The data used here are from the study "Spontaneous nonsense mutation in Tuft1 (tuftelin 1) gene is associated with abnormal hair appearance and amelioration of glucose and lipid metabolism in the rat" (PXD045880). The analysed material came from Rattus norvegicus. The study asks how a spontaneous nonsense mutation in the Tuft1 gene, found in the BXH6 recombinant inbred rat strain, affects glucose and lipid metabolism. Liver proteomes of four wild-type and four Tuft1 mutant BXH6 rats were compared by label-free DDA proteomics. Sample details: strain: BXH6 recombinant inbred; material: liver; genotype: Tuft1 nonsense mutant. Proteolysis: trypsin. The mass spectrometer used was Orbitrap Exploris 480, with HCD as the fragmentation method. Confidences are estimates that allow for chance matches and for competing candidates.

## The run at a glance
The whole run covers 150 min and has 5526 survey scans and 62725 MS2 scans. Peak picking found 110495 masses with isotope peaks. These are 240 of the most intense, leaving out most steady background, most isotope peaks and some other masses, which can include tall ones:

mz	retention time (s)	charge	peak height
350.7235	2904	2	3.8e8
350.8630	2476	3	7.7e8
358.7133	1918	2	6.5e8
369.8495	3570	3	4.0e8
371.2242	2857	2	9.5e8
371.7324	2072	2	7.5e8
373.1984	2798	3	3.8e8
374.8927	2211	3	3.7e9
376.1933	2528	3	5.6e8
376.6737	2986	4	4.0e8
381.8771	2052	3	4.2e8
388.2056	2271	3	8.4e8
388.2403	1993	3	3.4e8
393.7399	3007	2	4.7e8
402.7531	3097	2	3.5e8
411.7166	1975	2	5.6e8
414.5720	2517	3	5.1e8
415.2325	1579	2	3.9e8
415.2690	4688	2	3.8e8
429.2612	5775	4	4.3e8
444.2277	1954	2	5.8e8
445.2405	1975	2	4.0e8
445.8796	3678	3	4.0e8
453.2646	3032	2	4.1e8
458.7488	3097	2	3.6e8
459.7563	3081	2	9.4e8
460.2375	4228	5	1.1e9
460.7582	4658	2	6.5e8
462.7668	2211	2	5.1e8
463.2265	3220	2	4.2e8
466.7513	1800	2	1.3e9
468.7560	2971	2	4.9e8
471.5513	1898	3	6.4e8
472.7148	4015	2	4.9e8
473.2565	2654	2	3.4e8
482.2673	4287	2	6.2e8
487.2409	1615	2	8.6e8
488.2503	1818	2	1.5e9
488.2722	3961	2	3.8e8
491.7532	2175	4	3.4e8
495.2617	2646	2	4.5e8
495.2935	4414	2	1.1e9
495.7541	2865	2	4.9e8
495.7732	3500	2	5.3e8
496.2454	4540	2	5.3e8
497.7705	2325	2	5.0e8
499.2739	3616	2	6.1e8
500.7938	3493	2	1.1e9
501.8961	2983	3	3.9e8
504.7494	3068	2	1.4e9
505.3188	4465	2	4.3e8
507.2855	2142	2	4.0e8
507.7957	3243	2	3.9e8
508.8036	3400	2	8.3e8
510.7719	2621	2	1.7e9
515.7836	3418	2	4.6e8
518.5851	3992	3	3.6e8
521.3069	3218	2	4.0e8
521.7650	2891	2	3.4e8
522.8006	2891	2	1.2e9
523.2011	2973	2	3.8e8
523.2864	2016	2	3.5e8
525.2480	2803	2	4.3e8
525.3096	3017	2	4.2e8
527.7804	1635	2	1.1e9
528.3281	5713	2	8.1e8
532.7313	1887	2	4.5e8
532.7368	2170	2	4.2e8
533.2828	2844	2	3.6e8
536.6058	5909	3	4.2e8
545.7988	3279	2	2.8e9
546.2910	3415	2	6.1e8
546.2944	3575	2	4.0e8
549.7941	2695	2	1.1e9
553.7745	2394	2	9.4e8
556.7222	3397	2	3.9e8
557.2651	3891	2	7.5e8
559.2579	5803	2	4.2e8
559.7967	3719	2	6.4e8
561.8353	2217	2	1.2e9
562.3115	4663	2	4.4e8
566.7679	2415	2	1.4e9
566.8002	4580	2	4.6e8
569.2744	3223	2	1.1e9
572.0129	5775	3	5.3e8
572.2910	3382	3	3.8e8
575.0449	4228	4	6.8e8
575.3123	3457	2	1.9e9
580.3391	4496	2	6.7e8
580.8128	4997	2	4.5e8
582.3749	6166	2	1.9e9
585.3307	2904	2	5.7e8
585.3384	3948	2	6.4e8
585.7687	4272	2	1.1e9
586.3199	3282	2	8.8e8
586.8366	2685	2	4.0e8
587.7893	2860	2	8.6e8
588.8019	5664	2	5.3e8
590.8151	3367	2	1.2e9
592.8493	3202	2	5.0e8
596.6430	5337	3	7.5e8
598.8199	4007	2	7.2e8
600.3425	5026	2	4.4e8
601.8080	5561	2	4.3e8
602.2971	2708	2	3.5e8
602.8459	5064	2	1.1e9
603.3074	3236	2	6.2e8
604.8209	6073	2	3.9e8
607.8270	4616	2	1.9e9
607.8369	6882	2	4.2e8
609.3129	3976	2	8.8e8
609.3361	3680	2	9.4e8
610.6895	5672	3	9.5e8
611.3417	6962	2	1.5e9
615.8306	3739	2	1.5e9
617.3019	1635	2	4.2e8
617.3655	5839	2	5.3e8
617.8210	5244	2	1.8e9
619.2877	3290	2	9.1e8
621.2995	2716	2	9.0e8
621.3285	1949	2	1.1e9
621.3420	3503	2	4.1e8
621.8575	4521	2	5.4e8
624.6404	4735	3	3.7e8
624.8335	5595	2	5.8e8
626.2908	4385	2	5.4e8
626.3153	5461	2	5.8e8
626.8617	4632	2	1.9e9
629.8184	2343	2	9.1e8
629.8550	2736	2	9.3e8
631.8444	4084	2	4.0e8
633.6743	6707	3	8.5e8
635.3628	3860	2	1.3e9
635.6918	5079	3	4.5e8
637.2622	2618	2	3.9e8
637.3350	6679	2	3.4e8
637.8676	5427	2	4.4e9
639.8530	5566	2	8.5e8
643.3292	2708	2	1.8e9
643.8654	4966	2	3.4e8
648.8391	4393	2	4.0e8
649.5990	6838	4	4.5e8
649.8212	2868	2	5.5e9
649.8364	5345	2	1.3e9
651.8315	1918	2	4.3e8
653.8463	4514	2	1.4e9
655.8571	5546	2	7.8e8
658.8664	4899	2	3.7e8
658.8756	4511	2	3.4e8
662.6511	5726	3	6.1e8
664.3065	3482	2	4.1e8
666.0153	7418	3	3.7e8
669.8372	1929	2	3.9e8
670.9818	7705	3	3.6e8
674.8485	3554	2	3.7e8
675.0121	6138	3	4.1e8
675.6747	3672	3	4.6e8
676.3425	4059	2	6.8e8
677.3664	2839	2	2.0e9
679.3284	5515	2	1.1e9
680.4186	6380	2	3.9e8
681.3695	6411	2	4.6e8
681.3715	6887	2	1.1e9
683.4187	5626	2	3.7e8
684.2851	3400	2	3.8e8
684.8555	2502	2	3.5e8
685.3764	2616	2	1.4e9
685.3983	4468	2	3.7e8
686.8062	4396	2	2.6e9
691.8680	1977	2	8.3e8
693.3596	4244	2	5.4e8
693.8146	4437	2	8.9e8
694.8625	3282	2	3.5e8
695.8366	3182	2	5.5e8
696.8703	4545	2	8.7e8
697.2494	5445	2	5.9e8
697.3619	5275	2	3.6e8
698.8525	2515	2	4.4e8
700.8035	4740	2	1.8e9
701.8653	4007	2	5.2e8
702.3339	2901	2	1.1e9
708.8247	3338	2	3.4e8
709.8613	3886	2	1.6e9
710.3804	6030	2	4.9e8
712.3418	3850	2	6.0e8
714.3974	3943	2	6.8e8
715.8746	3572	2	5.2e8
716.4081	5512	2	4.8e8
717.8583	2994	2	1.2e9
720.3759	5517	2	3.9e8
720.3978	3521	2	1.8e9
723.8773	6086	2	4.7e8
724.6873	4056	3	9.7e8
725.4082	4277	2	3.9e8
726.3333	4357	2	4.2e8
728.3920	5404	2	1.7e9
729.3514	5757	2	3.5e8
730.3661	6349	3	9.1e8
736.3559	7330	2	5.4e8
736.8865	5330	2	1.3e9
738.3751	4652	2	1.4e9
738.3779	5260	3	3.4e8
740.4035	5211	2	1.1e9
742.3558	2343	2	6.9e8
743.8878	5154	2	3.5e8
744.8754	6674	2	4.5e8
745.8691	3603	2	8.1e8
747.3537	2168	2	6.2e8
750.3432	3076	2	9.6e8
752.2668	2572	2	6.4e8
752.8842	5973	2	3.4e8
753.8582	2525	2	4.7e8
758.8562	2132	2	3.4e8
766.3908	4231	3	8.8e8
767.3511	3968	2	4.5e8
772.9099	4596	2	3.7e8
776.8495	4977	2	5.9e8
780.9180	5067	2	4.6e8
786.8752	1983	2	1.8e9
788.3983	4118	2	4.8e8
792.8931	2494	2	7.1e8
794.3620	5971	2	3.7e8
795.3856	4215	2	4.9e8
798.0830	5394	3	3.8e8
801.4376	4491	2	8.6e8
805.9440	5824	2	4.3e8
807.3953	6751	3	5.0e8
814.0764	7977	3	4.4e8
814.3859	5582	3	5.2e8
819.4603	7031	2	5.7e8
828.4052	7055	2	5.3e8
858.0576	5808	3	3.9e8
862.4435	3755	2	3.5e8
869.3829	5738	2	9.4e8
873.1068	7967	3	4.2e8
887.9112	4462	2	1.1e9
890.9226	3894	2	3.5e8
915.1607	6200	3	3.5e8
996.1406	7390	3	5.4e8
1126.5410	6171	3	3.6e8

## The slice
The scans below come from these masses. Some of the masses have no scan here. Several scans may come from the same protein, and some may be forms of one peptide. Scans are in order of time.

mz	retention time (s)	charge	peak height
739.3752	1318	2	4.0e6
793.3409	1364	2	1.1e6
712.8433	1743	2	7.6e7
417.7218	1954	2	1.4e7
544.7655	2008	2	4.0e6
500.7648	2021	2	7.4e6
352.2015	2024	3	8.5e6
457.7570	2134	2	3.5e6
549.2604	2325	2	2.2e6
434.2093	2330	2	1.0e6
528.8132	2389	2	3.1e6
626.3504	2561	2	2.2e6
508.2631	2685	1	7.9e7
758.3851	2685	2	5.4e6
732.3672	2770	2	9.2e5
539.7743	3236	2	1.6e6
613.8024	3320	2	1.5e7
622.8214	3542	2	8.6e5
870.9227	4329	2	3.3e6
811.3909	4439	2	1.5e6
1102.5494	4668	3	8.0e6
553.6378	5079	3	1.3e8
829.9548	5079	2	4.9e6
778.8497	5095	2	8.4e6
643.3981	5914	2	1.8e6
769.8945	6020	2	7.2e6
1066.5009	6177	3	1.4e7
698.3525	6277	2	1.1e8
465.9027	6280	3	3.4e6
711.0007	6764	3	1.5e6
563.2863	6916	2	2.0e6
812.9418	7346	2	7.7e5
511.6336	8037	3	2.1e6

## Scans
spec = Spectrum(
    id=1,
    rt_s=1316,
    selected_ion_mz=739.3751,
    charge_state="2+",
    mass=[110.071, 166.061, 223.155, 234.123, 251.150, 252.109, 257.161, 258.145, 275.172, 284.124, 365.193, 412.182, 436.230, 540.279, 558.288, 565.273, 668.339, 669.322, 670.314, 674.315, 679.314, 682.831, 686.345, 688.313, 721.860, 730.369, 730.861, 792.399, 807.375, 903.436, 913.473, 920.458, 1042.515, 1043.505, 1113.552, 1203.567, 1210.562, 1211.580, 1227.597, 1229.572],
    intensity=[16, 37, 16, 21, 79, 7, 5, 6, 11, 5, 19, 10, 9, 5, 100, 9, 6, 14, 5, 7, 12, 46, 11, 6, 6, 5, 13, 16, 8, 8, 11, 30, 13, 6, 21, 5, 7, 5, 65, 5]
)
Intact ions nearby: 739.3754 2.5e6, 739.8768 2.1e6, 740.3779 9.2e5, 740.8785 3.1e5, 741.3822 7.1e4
ID: IHNAENIQPGEQK
ID confidence: 0.99
Fragment ions: imm(H) 110.071; a2 223.155; b2 251.150; HN internal 252.109; y2-H2O 257.161; y2-NH3 258.145; y2 275.172; PGE internal 284.124; b3 365.193; QPGE internal 412.182; b4 436.230; y5-H2O 540.279; y5 558.288; b5 565.273; y6-H2O 668.339; y6-NH3 669.322; y12-NH3(2+) 674.315; b6 679.314; y12(2+) 682.831; y6 686.345; p-H2O(2+) 730.369; p-NH3(2+) 730.861; b7 792.399; b8-NH3 903.436; y8 913.473; b8 920.458; y9 1042.515; y10 1113.552; b11 1203.567; y11-NH3 1210.562; y11 1227.597

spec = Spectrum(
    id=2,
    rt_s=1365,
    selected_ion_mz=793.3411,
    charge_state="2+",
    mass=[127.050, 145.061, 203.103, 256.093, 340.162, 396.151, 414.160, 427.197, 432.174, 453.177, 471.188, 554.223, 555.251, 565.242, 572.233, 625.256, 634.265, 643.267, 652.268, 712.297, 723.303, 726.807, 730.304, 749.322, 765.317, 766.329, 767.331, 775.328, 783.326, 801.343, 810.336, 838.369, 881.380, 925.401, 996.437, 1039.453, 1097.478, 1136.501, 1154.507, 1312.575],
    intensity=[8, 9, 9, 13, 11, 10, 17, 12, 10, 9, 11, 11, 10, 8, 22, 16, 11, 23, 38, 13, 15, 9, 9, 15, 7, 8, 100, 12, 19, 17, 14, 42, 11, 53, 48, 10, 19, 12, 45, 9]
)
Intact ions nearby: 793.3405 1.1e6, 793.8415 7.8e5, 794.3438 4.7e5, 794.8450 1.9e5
ID: GSEGTGTASAPDQSHSP
ID confidence: 0.99
Fragment ions: b2-H2O 127.050; b2 145.061; y2 203.103; b3-H2O 256.093; y3 340.162; b5-H2O 414.160; y4 427.197; b5 432.174; b6-H2O 471.188; y5 555.251; b7-H2O 572.233; b8-H2O 643.267; y6-H2O 652.268; b16-H2O(2+) 726.807; b9-H2O 730.304; y7-H2O 749.322; y7 767.331; b10-H2O 801.343; y8 838.369; y9 925.401; y10 996.437; y11 1097.478; y12-H2O 1136.501; y12 1154.507; y14 1312.575

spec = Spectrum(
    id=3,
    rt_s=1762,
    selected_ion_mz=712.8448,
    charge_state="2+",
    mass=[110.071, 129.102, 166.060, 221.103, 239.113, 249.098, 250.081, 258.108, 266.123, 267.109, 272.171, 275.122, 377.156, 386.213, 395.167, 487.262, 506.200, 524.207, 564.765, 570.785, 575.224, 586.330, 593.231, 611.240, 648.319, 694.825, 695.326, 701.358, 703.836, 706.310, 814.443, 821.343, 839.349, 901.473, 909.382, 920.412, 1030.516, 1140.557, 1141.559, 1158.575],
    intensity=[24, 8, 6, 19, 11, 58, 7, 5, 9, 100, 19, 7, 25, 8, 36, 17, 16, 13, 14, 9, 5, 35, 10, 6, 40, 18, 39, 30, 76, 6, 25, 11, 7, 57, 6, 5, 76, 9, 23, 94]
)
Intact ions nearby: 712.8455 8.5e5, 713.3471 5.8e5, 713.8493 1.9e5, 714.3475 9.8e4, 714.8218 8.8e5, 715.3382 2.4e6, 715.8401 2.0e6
ID: EHQESLDVTNPR
ID confidence: 0.99
Fragment ions: imm(H) 110.071; a2 239.113; b2-H2O 249.098; QE internal 258.108; HQ internal 266.123; b2 267.109; y2 272.171; b3-H2O 377.156; y3 386.213; b3 395.167; y4 487.262; b4-H2O 506.200; b4 524.207; y10-H2O(2+) 570.785; y5 586.330; b5-H2O 593.231; b5 611.240; y11(2+) 648.319; y6 701.358; p-H2O(2+) 703.836; b6-H2O 706.310; y7 814.443; b7-H2O 821.343; b7 839.349; y8 901.473; b8-H2O 920.412; y9 1030.516; y10-H2O 1140.557; y10 1158.575

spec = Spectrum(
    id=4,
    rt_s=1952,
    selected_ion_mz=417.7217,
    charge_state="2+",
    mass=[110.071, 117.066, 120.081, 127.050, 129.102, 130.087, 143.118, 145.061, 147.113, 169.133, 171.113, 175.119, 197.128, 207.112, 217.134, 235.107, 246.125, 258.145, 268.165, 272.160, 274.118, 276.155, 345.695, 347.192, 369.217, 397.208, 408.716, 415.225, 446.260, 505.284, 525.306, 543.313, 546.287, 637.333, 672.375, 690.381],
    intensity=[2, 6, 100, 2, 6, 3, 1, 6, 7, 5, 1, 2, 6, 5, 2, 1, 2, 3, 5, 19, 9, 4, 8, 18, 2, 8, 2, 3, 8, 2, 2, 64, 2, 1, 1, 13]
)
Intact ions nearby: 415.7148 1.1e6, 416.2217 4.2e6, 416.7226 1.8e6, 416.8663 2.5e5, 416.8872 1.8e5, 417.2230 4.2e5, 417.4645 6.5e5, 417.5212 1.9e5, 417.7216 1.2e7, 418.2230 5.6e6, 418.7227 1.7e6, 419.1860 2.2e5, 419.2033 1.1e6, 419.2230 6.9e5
ID: GSFPVAEK
ID confidence: 0.99
Fragment ions: a2 117.066; imm(F) 120.081; b2-H2O 127.050; y1-H2O 129.102; y1-NH3 130.087; VA-CO internal 143.118; b2 145.061; y1 147.113; PV-CO internal 169.133; VA internal 171.113; PV internal 197.128; SF-CO internal 207.112; SF internal 235.107; y2-H2O 258.145; PVA internal 268.165; y5(2+) 272.160; b3-H2O 274.118; y2 276.155; y6(2+) 345.695; y3 347.192; PVAE internal 397.208; p-H2O(2+) 408.716; y4 446.260; y5-H2O 525.306; y5 543.313; y6-H2O 672.375; y6 690.381

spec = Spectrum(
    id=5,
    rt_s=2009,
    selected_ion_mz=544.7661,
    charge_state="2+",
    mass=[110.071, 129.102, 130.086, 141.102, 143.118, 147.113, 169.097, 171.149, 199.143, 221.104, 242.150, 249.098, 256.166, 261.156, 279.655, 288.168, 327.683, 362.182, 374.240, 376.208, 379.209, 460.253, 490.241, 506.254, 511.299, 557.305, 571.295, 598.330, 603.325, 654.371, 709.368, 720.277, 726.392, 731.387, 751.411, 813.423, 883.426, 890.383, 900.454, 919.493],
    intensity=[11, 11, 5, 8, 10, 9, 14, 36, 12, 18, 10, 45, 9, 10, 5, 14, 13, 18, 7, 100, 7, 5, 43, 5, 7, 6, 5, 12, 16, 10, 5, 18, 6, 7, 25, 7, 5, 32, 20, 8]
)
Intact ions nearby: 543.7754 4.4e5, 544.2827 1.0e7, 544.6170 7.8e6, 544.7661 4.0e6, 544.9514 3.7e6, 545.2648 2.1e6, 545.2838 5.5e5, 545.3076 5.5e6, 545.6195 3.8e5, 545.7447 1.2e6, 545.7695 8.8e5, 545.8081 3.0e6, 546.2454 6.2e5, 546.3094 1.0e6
ID: VVGIC[Methylthio]GTHEK
ID confidence: 0.99
Fragment ions: imm(H) 110.071; y1-H2O 129.102; y1-NH3 130.086; y1 147.113; a2 171.149; b2 199.143; b3 256.166; y6 720.277; y8 890.383

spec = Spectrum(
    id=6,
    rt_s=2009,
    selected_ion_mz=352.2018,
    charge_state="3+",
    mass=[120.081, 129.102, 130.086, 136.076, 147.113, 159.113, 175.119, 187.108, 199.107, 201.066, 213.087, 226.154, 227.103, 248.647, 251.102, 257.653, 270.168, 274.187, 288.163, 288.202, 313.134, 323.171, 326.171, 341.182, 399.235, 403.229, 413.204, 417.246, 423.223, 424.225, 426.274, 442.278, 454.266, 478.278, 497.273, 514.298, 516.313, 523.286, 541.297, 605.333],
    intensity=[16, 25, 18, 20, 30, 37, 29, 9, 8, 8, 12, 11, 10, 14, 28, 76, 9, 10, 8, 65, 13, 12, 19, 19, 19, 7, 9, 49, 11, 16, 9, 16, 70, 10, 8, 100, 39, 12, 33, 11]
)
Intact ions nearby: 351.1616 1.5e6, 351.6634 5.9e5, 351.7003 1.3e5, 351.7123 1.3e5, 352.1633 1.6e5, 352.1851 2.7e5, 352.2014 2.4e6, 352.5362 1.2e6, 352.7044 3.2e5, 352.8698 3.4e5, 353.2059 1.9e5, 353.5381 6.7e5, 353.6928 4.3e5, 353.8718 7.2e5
ID: KPDLSPELR
ID confidence: 0.99
Fragment ions: y1 175.119; PE-CO internal 199.107; PD internal 213.087; b2 226.154; PE internal 227.103; y4-H2O(2+) 248.647; y4(2+) 257.653; y2 288.202; b3-H2O 323.171; PDL internal 326.171; b3 341.182; y3-H2O 399.235; PDLS internal 413.204; y3 417.246; a4 426.274; b4 454.266; y4-NH3 497.273; y4 514.298; b5-H2O 523.286; b5 541.297

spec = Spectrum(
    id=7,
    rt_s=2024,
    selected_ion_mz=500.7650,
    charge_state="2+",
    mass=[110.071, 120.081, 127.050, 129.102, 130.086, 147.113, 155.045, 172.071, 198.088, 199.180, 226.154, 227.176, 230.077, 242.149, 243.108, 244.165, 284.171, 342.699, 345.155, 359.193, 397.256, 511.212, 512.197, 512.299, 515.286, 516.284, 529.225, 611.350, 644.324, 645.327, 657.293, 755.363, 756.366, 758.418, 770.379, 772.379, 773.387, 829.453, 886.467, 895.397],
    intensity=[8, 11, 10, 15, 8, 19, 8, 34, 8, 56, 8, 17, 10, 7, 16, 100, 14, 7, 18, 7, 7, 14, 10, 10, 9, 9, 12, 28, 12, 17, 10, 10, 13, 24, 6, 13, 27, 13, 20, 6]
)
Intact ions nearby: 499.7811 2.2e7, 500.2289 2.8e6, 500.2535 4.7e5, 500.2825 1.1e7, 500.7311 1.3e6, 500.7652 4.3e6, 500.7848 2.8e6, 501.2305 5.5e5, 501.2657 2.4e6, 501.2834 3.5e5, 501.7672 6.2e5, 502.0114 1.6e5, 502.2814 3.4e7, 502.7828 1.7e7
ID: GNAFVDIHK
ID confidence: 0.99
Fragment ions: imm(H) 110.071; imm(F) 120.081; y1-H2O 129.102; y1-NH3 130.086; y1 147.113; b2-NH3 155.045; b2 172.071; b3 243.108; y2 284.171; y3 397.256; y5 611.350; y6 758.418; y7 829.453
Apparently also in the isolation window: ILQEGVDPK (2+, m/z 499.78): b2 227.176; y2 244.165; y3 359.193; y5 515.286; y6 644.324; y7 772.379

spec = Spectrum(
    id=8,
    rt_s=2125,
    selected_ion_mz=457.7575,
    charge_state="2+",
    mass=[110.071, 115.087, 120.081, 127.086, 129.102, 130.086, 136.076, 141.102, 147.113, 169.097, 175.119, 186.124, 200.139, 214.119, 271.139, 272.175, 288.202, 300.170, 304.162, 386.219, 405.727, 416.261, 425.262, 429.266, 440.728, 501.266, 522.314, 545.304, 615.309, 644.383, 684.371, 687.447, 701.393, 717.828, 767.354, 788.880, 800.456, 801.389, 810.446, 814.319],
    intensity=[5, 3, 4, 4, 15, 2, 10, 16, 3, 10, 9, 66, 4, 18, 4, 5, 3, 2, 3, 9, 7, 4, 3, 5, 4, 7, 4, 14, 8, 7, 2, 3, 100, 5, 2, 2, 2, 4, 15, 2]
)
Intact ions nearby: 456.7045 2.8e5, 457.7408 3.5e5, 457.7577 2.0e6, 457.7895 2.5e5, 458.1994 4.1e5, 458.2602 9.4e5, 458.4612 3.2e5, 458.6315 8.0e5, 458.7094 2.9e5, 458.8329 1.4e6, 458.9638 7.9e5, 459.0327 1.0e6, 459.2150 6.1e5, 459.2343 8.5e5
ID: NVGVEQLR
ID confidence: 0.99
Fragment ions: y1 175.119; a2 186.124; b2 214.119; b3 271.139; y2 288.202; y3 416.261; y4 545.304; y6-NH3 684.371; y6 701.393; y7 800.456

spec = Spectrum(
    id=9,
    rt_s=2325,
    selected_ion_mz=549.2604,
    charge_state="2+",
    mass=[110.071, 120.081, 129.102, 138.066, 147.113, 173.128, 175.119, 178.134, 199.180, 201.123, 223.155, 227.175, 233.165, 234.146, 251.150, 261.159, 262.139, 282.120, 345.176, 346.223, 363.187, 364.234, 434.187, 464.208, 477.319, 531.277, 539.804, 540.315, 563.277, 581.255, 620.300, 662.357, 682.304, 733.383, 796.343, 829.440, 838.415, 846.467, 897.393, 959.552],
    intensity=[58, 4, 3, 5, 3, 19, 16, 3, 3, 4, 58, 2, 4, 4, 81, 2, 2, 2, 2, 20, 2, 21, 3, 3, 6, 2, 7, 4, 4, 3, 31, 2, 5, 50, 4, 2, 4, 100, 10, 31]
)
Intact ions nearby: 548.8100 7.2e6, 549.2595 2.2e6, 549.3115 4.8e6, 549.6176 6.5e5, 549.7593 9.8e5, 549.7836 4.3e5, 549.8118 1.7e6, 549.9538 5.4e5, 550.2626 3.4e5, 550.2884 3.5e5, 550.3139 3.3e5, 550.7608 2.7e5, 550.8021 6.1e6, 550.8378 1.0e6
ID: SLTNTFGDDK
ID confidence: 0.90
Fragment ions: imm(F) 120.081; y1-H2O 129.102; y1 147.113; a2 173.128; b2 201.123; y2 262.139; y4 434.187; y5 581.255; y6 682.304; y7 796.343; y8 897.393

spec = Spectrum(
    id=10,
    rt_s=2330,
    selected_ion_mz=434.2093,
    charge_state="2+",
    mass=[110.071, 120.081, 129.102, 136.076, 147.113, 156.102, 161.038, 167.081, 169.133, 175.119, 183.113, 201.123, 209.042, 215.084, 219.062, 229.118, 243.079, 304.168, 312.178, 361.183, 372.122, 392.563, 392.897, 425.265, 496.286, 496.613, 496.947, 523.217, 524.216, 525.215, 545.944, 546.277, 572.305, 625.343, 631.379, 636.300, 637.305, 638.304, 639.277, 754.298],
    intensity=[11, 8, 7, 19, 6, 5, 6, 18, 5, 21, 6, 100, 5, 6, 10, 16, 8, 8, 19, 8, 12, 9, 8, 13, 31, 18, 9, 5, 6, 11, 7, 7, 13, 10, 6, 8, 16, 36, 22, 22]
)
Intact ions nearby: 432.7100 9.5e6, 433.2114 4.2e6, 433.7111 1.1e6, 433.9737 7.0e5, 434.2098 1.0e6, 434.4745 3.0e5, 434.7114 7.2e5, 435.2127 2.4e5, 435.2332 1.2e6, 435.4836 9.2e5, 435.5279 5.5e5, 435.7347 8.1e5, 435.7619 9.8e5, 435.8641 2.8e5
ID: [Gln->pyro-Glu]-QMEALHR
ID confidence: 0.75
Alternative assignments: another sequence or form, probability 0.25
Fragment ions: imm(H) 110.071; y1 175.119; a2 215.084; b2 243.079; y5-H2O(2+) 304.168; y2 312.178; b3 372.122; y3 425.265; y5 625.343

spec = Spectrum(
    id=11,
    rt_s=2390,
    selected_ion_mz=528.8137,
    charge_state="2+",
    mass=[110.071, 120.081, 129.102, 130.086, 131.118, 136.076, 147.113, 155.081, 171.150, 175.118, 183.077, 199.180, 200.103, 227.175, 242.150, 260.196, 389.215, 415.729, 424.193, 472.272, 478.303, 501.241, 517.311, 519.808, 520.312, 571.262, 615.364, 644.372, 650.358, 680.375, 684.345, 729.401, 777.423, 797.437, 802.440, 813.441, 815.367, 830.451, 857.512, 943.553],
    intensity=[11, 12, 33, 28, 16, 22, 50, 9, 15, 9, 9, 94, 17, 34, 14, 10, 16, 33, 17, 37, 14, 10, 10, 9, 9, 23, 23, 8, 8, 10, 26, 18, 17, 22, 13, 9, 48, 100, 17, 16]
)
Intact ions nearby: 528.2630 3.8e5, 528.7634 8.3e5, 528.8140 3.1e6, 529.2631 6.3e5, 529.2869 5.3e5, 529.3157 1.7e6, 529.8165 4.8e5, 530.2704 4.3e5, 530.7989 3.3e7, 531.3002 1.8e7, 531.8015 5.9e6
ID: LLTNHAFIK
ID confidence: 0.99
Fragment ions: imm(H) 110.071; imm(F) 120.081; y1-H2O 129.102; y1-NH3 130.086; y1 147.113; a2 199.180; b2 227.175; y2 260.196; y7(2+) 415.729; TNHA internal 424.193; y8(2+) 472.272; y4 478.303; p-H2O(2+) 519.808; p-H2O(2+) isotope 520.312; y5 615.364; b6 650.358; y6 729.401; b7 797.437; y7 830.451

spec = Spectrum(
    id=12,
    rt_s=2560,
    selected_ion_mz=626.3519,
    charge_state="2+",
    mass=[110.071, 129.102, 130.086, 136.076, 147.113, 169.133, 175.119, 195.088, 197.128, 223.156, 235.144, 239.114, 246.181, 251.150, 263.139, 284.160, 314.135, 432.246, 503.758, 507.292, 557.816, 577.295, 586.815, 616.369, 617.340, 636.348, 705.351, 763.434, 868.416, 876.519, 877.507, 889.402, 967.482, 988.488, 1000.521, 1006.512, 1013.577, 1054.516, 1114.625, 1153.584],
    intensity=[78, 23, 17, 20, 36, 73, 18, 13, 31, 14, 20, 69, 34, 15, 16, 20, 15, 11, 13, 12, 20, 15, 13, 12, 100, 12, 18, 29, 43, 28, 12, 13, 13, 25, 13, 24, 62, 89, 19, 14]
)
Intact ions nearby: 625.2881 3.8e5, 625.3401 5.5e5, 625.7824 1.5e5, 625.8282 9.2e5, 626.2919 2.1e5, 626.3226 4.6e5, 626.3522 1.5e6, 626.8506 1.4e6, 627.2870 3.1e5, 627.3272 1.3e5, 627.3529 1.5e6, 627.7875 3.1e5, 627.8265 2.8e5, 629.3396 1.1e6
ID: HTHLFALGEVK
ID confidence: 0.90
Fragment ions: imm(H) 110.071; y1-H2O 129.102; y1-NH3 130.086; y1 147.113; HL-CO internal 223.156; b2 239.114; y2 246.181; HL internal 251.150; y4 432.246; b9(2+) 503.758; y9(2+) 507.292; y10(2+) 557.816; y6 616.369; p-H2O(2+) 617.340; y7 763.434; y8 876.519; b9 1006.512; y9 1013.577; y10 1114.625

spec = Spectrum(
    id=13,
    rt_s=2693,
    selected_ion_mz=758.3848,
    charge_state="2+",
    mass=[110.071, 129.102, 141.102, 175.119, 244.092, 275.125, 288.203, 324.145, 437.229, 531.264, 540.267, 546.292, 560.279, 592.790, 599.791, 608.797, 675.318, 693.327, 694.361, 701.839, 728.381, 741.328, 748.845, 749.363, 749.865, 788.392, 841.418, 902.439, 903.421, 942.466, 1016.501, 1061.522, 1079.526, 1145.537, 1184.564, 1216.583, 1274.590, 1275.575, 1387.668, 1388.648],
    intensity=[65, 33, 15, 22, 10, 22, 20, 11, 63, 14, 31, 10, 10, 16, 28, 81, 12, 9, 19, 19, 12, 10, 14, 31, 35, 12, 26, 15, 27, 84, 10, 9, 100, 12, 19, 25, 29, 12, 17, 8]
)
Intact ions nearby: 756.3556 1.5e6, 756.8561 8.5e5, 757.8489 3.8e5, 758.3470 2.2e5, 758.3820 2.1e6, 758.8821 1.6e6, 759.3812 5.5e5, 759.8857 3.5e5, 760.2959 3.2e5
ID: KLEELDLDEQQR
ID confidence: 0.99
Fragment ions: y1 175.119; y4 560.279; b6 728.381; p-NH3(2+) 749.865; y6 788.392; y7 903.421; y8 1016.501; y9 1145.537; y10 1274.590; y11 1387.668

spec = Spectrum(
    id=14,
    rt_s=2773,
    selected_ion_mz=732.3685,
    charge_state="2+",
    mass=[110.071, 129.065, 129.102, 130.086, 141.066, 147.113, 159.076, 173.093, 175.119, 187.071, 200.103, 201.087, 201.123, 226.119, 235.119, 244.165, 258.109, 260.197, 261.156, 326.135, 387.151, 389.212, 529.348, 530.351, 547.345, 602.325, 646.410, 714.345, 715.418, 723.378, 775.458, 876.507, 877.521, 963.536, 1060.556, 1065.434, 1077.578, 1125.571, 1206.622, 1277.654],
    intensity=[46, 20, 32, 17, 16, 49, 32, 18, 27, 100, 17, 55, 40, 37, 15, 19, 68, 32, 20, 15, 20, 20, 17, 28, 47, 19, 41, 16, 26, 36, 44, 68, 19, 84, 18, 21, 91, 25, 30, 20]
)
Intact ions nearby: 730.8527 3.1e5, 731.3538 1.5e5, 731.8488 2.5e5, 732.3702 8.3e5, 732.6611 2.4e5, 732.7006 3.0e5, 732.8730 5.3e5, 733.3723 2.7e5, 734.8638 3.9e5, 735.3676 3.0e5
ID: GEAENSTEVSTVLK
ID confidence: 0.99
Fragment ions: y1-H2O 129.102; y1-NH3 130.086; y1 147.113; a2 159.076; EA-CO internal 173.093; b2 187.071; EA internal 201.087; TV internal 201.123; b3 258.109; y2 260.197; b4 387.151; y5 547.345; y6 646.410; y7 775.458; y8 876.507; y9 963.536; y10-NH3 1060.556; y10 1077.578; y11 1206.622; y12 1277.654

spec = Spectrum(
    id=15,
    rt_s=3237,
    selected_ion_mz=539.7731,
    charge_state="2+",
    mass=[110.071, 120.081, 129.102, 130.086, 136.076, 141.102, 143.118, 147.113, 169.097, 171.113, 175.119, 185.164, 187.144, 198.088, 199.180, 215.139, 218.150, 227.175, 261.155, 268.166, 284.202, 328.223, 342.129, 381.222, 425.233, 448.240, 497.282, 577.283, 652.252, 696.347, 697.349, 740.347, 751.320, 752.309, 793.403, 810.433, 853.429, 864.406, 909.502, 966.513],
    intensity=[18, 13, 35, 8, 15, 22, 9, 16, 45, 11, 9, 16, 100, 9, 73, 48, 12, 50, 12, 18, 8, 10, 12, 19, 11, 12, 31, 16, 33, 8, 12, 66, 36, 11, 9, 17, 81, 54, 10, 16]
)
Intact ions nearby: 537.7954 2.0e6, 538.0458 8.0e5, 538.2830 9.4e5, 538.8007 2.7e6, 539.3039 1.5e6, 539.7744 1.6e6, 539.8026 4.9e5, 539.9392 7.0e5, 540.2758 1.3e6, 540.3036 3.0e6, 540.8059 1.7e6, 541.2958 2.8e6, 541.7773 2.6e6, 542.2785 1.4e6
ID: TLLVNC[Methylthio]QNK
ID confidence: 0.99
Fragment ions: y1-H2O 129.102; y1-NH3 130.086; y1 147.113; a2 187.144; b2 215.139; y2 261.155; b3 328.223; y5 652.252; y6 751.320; y7 864.406
Apparently also in the isolation window: LLIYETEAK (2+, m/z 540.30): y2 218.150; b2 227.175; y4 448.240; y5 577.283; y6 740.347; y7 853.429; y8 966.513

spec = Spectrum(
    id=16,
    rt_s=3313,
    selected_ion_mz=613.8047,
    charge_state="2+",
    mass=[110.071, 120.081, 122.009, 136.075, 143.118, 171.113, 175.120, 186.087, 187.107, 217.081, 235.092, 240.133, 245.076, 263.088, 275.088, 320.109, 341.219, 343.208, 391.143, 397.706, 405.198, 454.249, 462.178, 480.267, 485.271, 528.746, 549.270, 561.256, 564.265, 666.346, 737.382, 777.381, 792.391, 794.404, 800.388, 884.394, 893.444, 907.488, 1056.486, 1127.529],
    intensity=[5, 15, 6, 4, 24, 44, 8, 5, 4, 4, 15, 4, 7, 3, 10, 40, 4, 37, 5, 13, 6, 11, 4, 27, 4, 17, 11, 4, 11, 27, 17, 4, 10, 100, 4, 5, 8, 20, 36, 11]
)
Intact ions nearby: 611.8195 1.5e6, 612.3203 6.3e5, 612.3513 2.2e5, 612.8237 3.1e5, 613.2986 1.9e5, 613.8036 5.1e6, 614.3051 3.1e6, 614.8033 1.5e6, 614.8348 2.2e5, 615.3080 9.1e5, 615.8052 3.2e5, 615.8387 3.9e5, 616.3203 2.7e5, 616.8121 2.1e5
ID: VAC[Methylthio]IGAWHPAR
ID confidence: 0.99
Fragment ions: imm(H) 110.071; a2 143.118; b2 171.113; y1 175.120; C[Methylthio]I-CO internal 235.092; C[Methylthio]I internal 263.088; b3 320.109; y3 343.208; y7(2+) 397.706; y8(2+) 454.249; y4 480.267; y9(2+) 528.746; b6 561.256; y10(2+) 564.265; y5 666.346; y6 737.382; y7-NH3 777.381; y7 794.404; b8 884.394; y8 907.488; y9 1056.486; y10 1127.529

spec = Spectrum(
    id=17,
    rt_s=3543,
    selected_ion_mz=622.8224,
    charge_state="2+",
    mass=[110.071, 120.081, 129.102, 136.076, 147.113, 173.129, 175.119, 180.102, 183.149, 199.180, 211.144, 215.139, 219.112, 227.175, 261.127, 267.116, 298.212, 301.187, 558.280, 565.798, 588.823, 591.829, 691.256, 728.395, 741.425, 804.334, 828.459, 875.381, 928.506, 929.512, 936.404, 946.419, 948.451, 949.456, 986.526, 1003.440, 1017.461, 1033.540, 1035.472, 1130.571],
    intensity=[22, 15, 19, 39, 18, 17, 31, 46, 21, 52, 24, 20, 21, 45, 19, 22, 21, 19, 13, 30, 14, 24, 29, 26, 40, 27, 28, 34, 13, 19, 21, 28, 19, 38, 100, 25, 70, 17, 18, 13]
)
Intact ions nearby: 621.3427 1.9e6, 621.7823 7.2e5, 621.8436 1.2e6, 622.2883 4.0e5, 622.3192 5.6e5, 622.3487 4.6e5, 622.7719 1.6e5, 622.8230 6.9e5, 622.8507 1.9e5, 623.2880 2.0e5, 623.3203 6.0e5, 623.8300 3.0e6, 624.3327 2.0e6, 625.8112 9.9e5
ID: ILAAALTEC[Methylthio]HR as its M+1 isotope
ID confidence: 0.90
Fragment ions: imm(H) 110.071; y1 175.119; a2 199.180; b2 227.175; b3 298.212; y5 691.256; y6 804.334; y7 875.381; y8 946.419; y9 1017.461

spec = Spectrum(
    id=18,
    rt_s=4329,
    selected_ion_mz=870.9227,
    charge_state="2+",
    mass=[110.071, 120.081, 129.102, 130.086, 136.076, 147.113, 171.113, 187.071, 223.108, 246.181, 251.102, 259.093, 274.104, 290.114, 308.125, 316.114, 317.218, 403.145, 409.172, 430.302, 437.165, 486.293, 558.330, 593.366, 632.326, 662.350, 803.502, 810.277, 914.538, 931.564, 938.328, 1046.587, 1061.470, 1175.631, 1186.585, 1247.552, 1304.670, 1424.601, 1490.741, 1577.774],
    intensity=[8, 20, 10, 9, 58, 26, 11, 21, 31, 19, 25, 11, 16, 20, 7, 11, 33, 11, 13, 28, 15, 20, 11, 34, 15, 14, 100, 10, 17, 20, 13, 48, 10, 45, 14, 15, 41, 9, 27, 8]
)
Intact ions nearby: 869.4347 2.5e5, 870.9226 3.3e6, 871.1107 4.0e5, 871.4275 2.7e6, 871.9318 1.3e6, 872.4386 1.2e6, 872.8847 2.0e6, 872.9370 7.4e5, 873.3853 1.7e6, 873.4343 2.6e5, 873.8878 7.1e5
ID: YSGEEEDQPIYLAVK
ID confidence: 0.99
Fragment ions: y1-H2O 129.102; y1-NH3 130.086; imm(Y) 136.076; y1 147.113; AV internal 171.113; GE internal 187.071; a2 223.108; y2 246.181; b2 251.102; EE internal 259.093; SGE internal 274.104; b3-H2O 290.114; b3 308.125; GEE internal 316.114; y3 317.218; SGEE internal 403.145; a4 409.172; y4 430.302; b4 437.165; PIYLA internal 558.330; y5 593.366; y7 803.502; b7 810.277; y8-NH3 914.538; y8 931.564; b8 938.328; y9 1046.587; y10 1175.631; y11 1304.670; y13 1490.741; y14 1577.774

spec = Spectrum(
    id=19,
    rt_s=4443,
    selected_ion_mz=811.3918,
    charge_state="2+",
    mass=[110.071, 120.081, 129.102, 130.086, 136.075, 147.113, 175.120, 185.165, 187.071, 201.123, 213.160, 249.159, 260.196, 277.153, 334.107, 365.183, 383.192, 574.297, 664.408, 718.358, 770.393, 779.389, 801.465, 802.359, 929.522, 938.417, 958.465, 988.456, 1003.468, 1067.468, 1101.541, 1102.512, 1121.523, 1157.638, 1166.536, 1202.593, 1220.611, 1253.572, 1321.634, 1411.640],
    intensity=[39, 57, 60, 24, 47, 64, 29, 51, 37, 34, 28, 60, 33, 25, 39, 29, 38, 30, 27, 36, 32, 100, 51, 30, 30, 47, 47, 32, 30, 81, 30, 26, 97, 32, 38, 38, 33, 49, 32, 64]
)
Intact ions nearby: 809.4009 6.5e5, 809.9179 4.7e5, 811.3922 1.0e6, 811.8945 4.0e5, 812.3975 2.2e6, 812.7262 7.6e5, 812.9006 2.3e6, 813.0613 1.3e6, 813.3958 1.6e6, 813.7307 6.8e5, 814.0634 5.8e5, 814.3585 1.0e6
ID: GEM[Oxidation]MDLQHGSLFLK
ID confidence: 0.75
Alternative assignments: GEMM[Oxidation]DLQHGSLFLK, probability 0.20
Fragment ions for the first candidate: imm(H) 110.071; imm(F) 120.081; y1-H2O 129.102; y1-NH3 130.086; y1 147.113; b2 187.071; y2 260.196; b3 334.107; y6 664.408; y12(2+) 718.358; p-CH4SO(2+) 779.389; y7 801.465; y8 929.522; y10 1157.638

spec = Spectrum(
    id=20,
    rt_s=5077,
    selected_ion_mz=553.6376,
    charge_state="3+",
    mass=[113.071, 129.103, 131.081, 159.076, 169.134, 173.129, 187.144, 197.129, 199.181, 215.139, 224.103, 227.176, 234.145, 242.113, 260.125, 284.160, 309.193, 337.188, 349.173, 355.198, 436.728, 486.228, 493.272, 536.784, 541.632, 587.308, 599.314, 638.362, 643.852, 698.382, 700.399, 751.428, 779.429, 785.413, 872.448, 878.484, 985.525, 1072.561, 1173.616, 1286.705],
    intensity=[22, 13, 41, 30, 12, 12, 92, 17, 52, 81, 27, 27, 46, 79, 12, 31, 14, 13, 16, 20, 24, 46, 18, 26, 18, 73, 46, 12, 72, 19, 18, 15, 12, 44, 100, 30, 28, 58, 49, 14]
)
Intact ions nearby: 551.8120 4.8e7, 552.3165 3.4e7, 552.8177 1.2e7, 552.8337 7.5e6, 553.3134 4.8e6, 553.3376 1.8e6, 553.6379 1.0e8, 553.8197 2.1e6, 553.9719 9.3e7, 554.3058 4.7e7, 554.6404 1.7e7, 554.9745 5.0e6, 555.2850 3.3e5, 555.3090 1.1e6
ID: GTTIITSLSSVLHDSK
ID confidence: 0.99
Fragment ions: y1-H2O 129.103; a2 131.081; b2 159.076; TI-CO internal 187.144; TI-H2O internal 197.129; II-CO internal 199.181; TI internal 215.139; II internal 227.176; y2 234.145; b3-H2O 242.113; b3 260.125; y3 349.173; b4-H2O 355.198; y8(2+) 436.728; y4 486.228; y9(2+) 493.272; y10(2+) 536.784; y11(2+) 587.308; y5 599.314; y12(2+) 643.852; y6 698.382; y13(2+) 700.399; y7 785.413; y8 872.448; y9 985.525; y10 1072.561; y11 1173.616; y12 1286.705

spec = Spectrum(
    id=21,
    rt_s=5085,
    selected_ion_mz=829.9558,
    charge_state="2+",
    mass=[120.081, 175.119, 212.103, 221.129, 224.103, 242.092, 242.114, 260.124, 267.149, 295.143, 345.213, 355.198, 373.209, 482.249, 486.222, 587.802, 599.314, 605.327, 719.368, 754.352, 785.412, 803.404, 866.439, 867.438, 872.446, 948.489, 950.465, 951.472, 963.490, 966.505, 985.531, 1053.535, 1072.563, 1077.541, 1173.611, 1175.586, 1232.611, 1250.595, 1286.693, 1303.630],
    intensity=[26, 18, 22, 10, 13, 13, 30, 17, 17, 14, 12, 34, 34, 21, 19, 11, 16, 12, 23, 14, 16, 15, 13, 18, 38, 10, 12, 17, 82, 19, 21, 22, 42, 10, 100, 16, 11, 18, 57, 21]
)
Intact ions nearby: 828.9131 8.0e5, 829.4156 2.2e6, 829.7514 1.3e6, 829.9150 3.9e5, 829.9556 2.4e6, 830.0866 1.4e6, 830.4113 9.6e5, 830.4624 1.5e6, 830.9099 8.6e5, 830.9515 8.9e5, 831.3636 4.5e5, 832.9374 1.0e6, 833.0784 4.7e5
The same neutral mass as scan 20, at another charge and at about the same time. Shared peaks include that scan's b3, y5, y7, y8, y9, y10, y11 and y12.
ID: GTTIITSLSSVLHDSK
ID confidence: 0.99
Fragment ions: b3-H2O 242.114; b3 260.124; a4 345.213; b4-H2O 355.198; b4 373.209; y5 599.314; y7 785.412; y8 872.446; y9 985.531; y10 1072.563; y11 1173.611; y12 1286.693
Apparently also in the isolation window: EYQPHVIVSTTGPNPFNTLTDR (3+, m/z 829.42): y1 175.119; y5 605.327; y6 719.368; b6 754.352; y7 866.439; b7 867.438; y8 963.490; b8 966.505; b9 1053.535

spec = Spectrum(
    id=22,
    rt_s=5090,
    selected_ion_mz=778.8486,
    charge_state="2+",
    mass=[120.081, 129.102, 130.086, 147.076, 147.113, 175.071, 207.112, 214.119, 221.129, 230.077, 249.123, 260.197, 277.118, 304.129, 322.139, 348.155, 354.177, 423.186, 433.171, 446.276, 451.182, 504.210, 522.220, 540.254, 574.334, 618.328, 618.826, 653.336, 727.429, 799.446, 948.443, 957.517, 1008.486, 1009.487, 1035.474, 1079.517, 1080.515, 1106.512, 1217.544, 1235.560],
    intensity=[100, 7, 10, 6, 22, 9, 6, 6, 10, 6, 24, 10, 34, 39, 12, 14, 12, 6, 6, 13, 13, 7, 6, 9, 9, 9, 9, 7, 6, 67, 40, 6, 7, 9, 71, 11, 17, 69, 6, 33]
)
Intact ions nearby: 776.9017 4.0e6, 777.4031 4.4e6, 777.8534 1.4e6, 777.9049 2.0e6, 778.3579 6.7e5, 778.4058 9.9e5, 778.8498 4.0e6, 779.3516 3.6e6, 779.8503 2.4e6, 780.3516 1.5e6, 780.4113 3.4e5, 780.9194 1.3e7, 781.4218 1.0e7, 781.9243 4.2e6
ID: SSFEASC[Methylthio]PQQWIK
ID confidence: 0.99
Fragment ions: imm(F) 120.081; y1-H2O 129.102; y1-NH3 130.086; a2 147.076; y1 147.113; b2 175.071; FE-CO internal 249.123; y2 260.197; FE internal 277.118; b3-H2O 304.129; b3 322.139; FEA internal 348.155; PQQ internal 354.177; a4 423.186; b4-H2O 433.171; y3 446.276; b4 451.182; b5-H2O 504.210; b5 522.220; PQQW internal 540.254; y4 574.334; PQQWI internal 653.336; y6 799.446; y7 948.443; y8 1035.474; y9 1106.512; y10-H2O 1217.544; y10 1235.560

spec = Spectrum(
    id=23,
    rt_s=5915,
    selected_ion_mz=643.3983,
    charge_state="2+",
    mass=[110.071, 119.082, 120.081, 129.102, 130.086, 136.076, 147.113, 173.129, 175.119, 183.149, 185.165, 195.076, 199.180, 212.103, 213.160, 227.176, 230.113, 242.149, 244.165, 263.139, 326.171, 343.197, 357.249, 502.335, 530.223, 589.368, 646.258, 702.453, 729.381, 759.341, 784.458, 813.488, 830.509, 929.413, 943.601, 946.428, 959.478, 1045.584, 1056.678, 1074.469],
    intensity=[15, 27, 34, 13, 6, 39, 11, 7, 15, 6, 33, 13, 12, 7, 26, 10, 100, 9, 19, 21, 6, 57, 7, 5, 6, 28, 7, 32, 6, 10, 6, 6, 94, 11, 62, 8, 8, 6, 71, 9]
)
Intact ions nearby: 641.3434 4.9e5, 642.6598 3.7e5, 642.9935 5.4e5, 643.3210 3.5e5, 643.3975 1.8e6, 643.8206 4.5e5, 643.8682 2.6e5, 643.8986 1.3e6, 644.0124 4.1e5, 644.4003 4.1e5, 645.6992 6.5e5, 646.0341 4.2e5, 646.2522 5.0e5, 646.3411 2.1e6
ID: TQLIQLSTLLR
ID confidence: 0.99
Fragment ions: y1 175.119; LI-CO internal 199.180; b2-H2O 212.103; LI internal 227.176; b2 230.113; QL internal 242.149; b3-NH3 326.171; b3 343.197; y4 502.335; y5 589.368; y6 702.453; b7 784.458; y7-NH3 813.488; y7 830.509; y8 943.601; y9 1056.678

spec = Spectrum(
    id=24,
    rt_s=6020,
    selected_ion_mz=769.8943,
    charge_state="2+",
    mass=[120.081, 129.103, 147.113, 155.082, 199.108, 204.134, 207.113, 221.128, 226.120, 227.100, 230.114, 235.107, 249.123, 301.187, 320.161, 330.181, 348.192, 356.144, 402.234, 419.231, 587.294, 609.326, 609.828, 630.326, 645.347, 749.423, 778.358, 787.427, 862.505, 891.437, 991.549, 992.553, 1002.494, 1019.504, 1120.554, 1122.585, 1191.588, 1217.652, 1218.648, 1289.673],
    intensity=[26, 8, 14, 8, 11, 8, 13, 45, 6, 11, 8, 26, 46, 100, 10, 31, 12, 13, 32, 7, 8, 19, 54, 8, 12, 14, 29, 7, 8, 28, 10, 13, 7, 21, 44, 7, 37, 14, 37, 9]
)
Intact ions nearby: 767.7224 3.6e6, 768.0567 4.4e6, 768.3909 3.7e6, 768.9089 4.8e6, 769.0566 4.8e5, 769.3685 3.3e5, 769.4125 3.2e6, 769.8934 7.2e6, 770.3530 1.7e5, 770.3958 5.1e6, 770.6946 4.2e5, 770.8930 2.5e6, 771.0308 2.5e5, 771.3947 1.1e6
ID: FSIATQIC[Methylthio]NITPGK
ID confidence: 0.99
Fragment ions: imm(F) 120.081; y1-H2O 129.103; y1 147.113; PG internal 155.082; TP internal 199.108; y2 204.134; a2 207.113; TQ internal 230.114; b2 235.107; y3 301.187; b3-H2O 330.181; b3 348.192; y4 402.234; b4 419.231; y11-H2O(2+) 587.294; b6-H2O 630.326; y7 778.358; y8 891.437; y9 1019.504; y10 1120.554; y11 1191.588
Apparently also in the isolation window: TFAPEEISAMVLTK (2+, m/z 768.91): b2 249.123; b3 320.161; y7 749.423; y8 862.505; y9 991.549; y11 1217.652

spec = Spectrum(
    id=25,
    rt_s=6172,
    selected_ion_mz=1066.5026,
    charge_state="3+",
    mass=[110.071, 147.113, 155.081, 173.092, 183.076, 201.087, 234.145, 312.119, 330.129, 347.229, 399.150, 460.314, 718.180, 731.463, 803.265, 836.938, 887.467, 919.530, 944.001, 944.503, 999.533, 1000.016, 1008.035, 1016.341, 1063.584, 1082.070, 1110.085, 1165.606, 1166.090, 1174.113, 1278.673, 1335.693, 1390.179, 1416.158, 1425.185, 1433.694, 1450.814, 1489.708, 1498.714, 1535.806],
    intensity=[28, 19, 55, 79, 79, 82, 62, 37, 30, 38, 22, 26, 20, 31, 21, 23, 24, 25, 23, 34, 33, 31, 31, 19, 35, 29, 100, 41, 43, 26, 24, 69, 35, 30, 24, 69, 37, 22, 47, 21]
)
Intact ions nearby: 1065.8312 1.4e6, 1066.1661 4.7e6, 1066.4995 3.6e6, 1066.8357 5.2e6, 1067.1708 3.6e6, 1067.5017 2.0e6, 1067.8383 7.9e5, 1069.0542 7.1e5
ID: GPIVTNEYHC[Methylthio]LGC[Methylthio]MHPISVDSPELGPVLK
ID confidence: 0.60
Alternative assignments: another sequence or form, probability 0.40
Fragment ions: imm(H) 110.071; y1 147.113; b2 155.081; y25(2+) 1416.158; y14 1450.814

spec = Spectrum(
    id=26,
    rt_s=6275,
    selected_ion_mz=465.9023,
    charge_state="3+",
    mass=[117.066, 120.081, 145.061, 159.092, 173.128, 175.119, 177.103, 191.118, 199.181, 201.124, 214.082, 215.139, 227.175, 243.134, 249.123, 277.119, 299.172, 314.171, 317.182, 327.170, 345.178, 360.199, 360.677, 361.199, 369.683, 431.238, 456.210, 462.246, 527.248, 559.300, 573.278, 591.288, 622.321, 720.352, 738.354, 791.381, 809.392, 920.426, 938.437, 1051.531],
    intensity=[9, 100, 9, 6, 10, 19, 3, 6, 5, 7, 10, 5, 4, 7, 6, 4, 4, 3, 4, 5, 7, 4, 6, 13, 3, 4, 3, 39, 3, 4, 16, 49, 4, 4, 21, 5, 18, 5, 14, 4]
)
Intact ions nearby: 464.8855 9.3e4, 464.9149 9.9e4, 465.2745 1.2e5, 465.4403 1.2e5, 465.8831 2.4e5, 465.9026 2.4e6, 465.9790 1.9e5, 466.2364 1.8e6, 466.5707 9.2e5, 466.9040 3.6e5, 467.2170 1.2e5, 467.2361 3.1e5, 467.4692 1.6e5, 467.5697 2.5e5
ID: GSSLIEAFETWR
ID confidence: 0.99
Fragment ions: a2 117.066; imm(F) 120.081; b2 145.061; imm(W) 159.092; SL-CO internal 173.128; y1 175.119; LI-CO internal 199.181; SL internal 201.124; b3-H2O 214.082; IE-CO internal 215.139; LI internal 227.175; IE internal 243.134; FE-CO internal 249.123; FE internal 277.119; IEA internal 314.171; a4 317.182; b4-H2O 327.170; b4 345.178; y5-H2O(2+) 360.677; y2 361.199; y5(2+) 369.683; y3 462.246; y4-H2O 573.278; y4 591.288; y5-H2O 720.352; y5 738.354; y6-H2O 791.381; y6 809.392; y7-H2O 920.426; y7 938.437

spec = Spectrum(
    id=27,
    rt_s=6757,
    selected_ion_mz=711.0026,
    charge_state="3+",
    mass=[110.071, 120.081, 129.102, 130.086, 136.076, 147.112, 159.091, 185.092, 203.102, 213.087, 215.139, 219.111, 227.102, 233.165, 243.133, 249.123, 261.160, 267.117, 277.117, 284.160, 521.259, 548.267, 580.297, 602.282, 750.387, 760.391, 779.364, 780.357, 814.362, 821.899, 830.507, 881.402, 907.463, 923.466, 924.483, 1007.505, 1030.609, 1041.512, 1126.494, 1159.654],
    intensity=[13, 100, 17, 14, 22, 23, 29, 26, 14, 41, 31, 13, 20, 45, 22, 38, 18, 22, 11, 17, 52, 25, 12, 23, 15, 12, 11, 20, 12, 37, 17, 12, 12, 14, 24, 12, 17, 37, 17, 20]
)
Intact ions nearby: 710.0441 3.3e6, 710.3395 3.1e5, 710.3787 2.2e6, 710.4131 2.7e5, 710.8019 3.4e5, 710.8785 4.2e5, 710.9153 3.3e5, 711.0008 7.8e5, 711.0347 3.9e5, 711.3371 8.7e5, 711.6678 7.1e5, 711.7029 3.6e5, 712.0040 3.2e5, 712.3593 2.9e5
ID: EFPDPEIFDPGHFLDGNGK
ID confidence: 0.80
Alternative assignments: EFPNPEIFDPGHFLDGNGK as its M+1 isotope, probability 0.05
Fragment ions for the first candidate: imm(H) 110.071; imm(F) 120.081; y1-H2O 129.102; y1-NH3 130.086; y1 147.112; a2 249.123; b2 277.117; y10(2+) 521.259; PEIFD internal 602.282; y7 750.387; y15(2+) 821.899; y10 1041.512

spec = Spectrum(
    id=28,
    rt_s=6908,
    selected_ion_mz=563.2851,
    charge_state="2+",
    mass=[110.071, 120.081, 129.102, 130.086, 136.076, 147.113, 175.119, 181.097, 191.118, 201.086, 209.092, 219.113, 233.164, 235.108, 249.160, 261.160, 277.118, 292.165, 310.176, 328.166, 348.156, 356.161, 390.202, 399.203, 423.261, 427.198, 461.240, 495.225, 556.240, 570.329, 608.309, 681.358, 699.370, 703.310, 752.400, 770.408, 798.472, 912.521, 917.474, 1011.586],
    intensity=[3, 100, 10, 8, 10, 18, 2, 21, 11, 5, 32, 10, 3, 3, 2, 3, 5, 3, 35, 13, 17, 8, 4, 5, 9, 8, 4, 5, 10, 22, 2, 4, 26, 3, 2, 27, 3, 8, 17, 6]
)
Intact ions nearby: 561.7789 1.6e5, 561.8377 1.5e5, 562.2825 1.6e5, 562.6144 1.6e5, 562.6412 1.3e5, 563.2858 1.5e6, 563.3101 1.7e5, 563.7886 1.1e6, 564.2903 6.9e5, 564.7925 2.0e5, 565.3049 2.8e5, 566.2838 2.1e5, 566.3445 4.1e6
ID: [Gln->pyro-Glu]-QPFAEFIYK
ID confidence: 0.99
Fragment ions: imm(F) 120.081; y1-H2O 129.102; y1-NH3 130.086; imm(Y) 136.076; y1 147.113; a2 181.097; FA-CO internal 191.118; AE internal 201.086; b2 209.092; FA internal 219.113; FI-CO internal 233.164; FI internal 261.160; EF internal 277.118; y2-H2O 292.165; y2 310.176; a3 328.166; FAE internal 348.156; b3 356.161; EFI internal 390.202; a4 399.203; y3 423.261; b4 427.198; AEFI internal 461.240; FAEF internal 495.225; b5 556.240; y4 570.329; y5-H2O 681.358; y5 699.370; b6 703.310; y6-H2O 752.400; y6 770.408; y7 917.474

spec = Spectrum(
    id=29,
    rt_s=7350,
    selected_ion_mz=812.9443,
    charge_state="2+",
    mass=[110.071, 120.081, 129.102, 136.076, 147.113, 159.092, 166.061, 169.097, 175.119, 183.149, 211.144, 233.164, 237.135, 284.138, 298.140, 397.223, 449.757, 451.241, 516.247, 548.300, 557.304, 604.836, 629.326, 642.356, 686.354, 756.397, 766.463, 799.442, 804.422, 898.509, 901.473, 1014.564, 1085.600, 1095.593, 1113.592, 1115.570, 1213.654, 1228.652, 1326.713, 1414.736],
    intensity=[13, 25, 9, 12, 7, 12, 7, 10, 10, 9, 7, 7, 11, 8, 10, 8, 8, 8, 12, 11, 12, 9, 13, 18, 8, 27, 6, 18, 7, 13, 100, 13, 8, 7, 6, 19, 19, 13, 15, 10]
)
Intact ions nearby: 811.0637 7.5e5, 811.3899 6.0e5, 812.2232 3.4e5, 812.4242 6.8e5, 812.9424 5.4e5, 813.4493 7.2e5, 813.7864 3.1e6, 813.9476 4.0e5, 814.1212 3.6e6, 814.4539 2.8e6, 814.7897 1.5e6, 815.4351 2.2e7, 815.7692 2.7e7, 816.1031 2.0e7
ID: IPWLC[Methylthio]SLHDILLR
ID confidence: 0.99
Fragment ions: imm(H) 110.071; imm(W) 159.092; y1 175.119; a2 183.149; b2 211.144; b3 397.223; y12(2+) 756.397; y6 766.463; p-NH3(2+) 804.422; y9 1115.570; y10 1228.652; y11 1414.736

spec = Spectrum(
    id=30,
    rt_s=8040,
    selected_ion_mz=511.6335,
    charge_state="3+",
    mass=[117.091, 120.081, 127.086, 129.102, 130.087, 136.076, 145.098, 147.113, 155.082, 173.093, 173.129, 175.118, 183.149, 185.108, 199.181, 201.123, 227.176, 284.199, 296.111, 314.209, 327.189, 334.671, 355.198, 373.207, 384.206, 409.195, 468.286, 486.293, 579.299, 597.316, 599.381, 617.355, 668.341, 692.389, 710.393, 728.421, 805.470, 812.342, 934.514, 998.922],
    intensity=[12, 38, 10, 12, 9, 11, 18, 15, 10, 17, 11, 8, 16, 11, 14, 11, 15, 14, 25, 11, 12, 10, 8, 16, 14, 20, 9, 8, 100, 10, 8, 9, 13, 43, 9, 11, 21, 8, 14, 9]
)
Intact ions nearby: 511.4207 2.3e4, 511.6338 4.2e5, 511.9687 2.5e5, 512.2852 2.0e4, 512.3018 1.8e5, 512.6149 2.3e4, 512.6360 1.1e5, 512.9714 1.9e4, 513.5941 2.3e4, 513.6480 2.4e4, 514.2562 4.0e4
ID: ATSLLLEILGLLC[Methylthio]K
ID confidence: 0.99
Fragment ions: y1-H2O 129.102; y1-NH3 130.087; a2 145.098; y1 147.113; b2-H2O 155.082; b2 173.093; SL-CO internal 173.129; LL-CO internal 199.181; SL internal 201.123; LL internal 227.176; ILG internal 284.199; y2 296.111; SLL internal 314.209; b4-H2O 355.198; b4 373.207; y3 409.195; b5-H2O 468.286; b5 486.293; y5 579.299; b6 599.381; y6 692.389; b7 728.421; y7 805.470; y8 934.514

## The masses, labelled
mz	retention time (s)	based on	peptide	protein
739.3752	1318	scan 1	IHNAENIQPGEQK	Eif4g1
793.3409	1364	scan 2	GSEGTGTASAPDQSHSP	Mrps2
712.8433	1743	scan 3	EHQESLDVTNPR	Cyp2c6 (or a close relative)
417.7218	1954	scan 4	GSFPVAEK	Cyp2c6
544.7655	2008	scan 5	VVGIC[Methylthio]GTHEK	Ptgr2
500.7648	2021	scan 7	GNAFVDIHK	Kng1
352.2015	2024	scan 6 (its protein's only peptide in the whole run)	KPDLSPELR	Orm1 (rests on one peptide)
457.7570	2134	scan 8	NVGVEQLR	Ptpmt1
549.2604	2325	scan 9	SLTNTFGDDK	Dis3l2
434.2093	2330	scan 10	[Gln->pyro-Glu]-QMEALHR (uncertain)	Mrps2, if the peptide is right
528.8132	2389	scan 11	LLTNHAFIK	Map2k2
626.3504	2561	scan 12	HTHLFALGEVK	Kng1
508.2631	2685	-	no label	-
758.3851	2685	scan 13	KLEELDLDEQQR	Map2k2
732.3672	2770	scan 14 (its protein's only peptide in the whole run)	GEAENSTEVSTVLK	Pkn1 (rests on one peptide)
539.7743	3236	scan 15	TLLVNC[Methylthio]QNK	Tbc1d15
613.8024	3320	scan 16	VAC[Methylthio]IGAWHPAR	Rpl3
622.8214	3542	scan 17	ILAAALTEC[Methylthio]HR as its M+1 isotope	Rangap1
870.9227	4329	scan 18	YSGEEEDQPIYLAVK	Nenf
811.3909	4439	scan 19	GEM[Oxidation]MDLQHGSLFLK (site uncertain)	Ldha
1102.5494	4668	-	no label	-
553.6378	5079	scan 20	GTTIITSLSSVLHDSK	Cyp2c6
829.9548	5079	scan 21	GTTIITSLSSVLHDSK	Cyp2c6
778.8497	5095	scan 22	SSFEASC[Methylthio]PQQWIK	Coa6
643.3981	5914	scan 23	TQLIQLSTLLR	Tbc1d15
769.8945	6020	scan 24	FSIATQIC[Methylthio]NITPGK	Kng1
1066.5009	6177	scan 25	GPIVTNEYHC[Methylthio]LGC[Methylthio]MHPISVDSPELGPVLK (uncertain)	Kng1, if the peptide is right
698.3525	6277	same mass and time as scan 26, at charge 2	GSSLIEAFETWR	Dpys
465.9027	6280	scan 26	GSSLIEAFETWR	Dpys
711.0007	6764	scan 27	EFPDPEIFDPGHFLDGNGK (uncertain)	Cyp2c6, if the peptide is right
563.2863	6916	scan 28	[Gln->pyro-Glu]-QPFAEFIYK	Dpys
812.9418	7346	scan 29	IPWLC[Methylthio]SLHDILLR	Idnk
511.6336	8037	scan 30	ATSLLLEILGLLC[Methylthio]K	Eif4g1

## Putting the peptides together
- Scans 1 and 30: 2 peptides of Eukaryotic translation initiation factor 4 gamma 1 (Eif4g1, D3ZU13). These scans cover residues 583-595 and 1371-1384 of its 1599 residues.
- Scans 3, 4, 20 and 21: 3 peptides of Cytochrome P450 2C6 (Cyp2c6, P05178). These scans cover residues 98-105, 250-261 and 384-399 of its 490 residues. 1 of the peptides could also come from a close relative. Scan 27 may belong here too.
- Scans 7, 12 and 24: 3 peptides of Kininogen-1 (Kng1, P08934). These scans cover residues 119-132, 173-183 and 231-239 of its 639 residues. Scan 25 may belong here too.
- Scans 11 and 13: 2 peptides of Dual specificity mitogen-activated protein kinase kinase 2 (Map2k2, P36506). These scans cover residues 40-51 and 362-370 of its 400 residues.
- Scans 15 and 23: 2 peptides of TBC1 domain family, member 15 (Tbc1d15, F7EZ89). These scans cover residues 192-200 and 497-507 of its 688 residues.
- Scans 26 and 28: 2 peptides of Dihydropyrimidinase (Dpys, Q63150). These scans cover residues 107-118 and 466-474 of its 519 residues.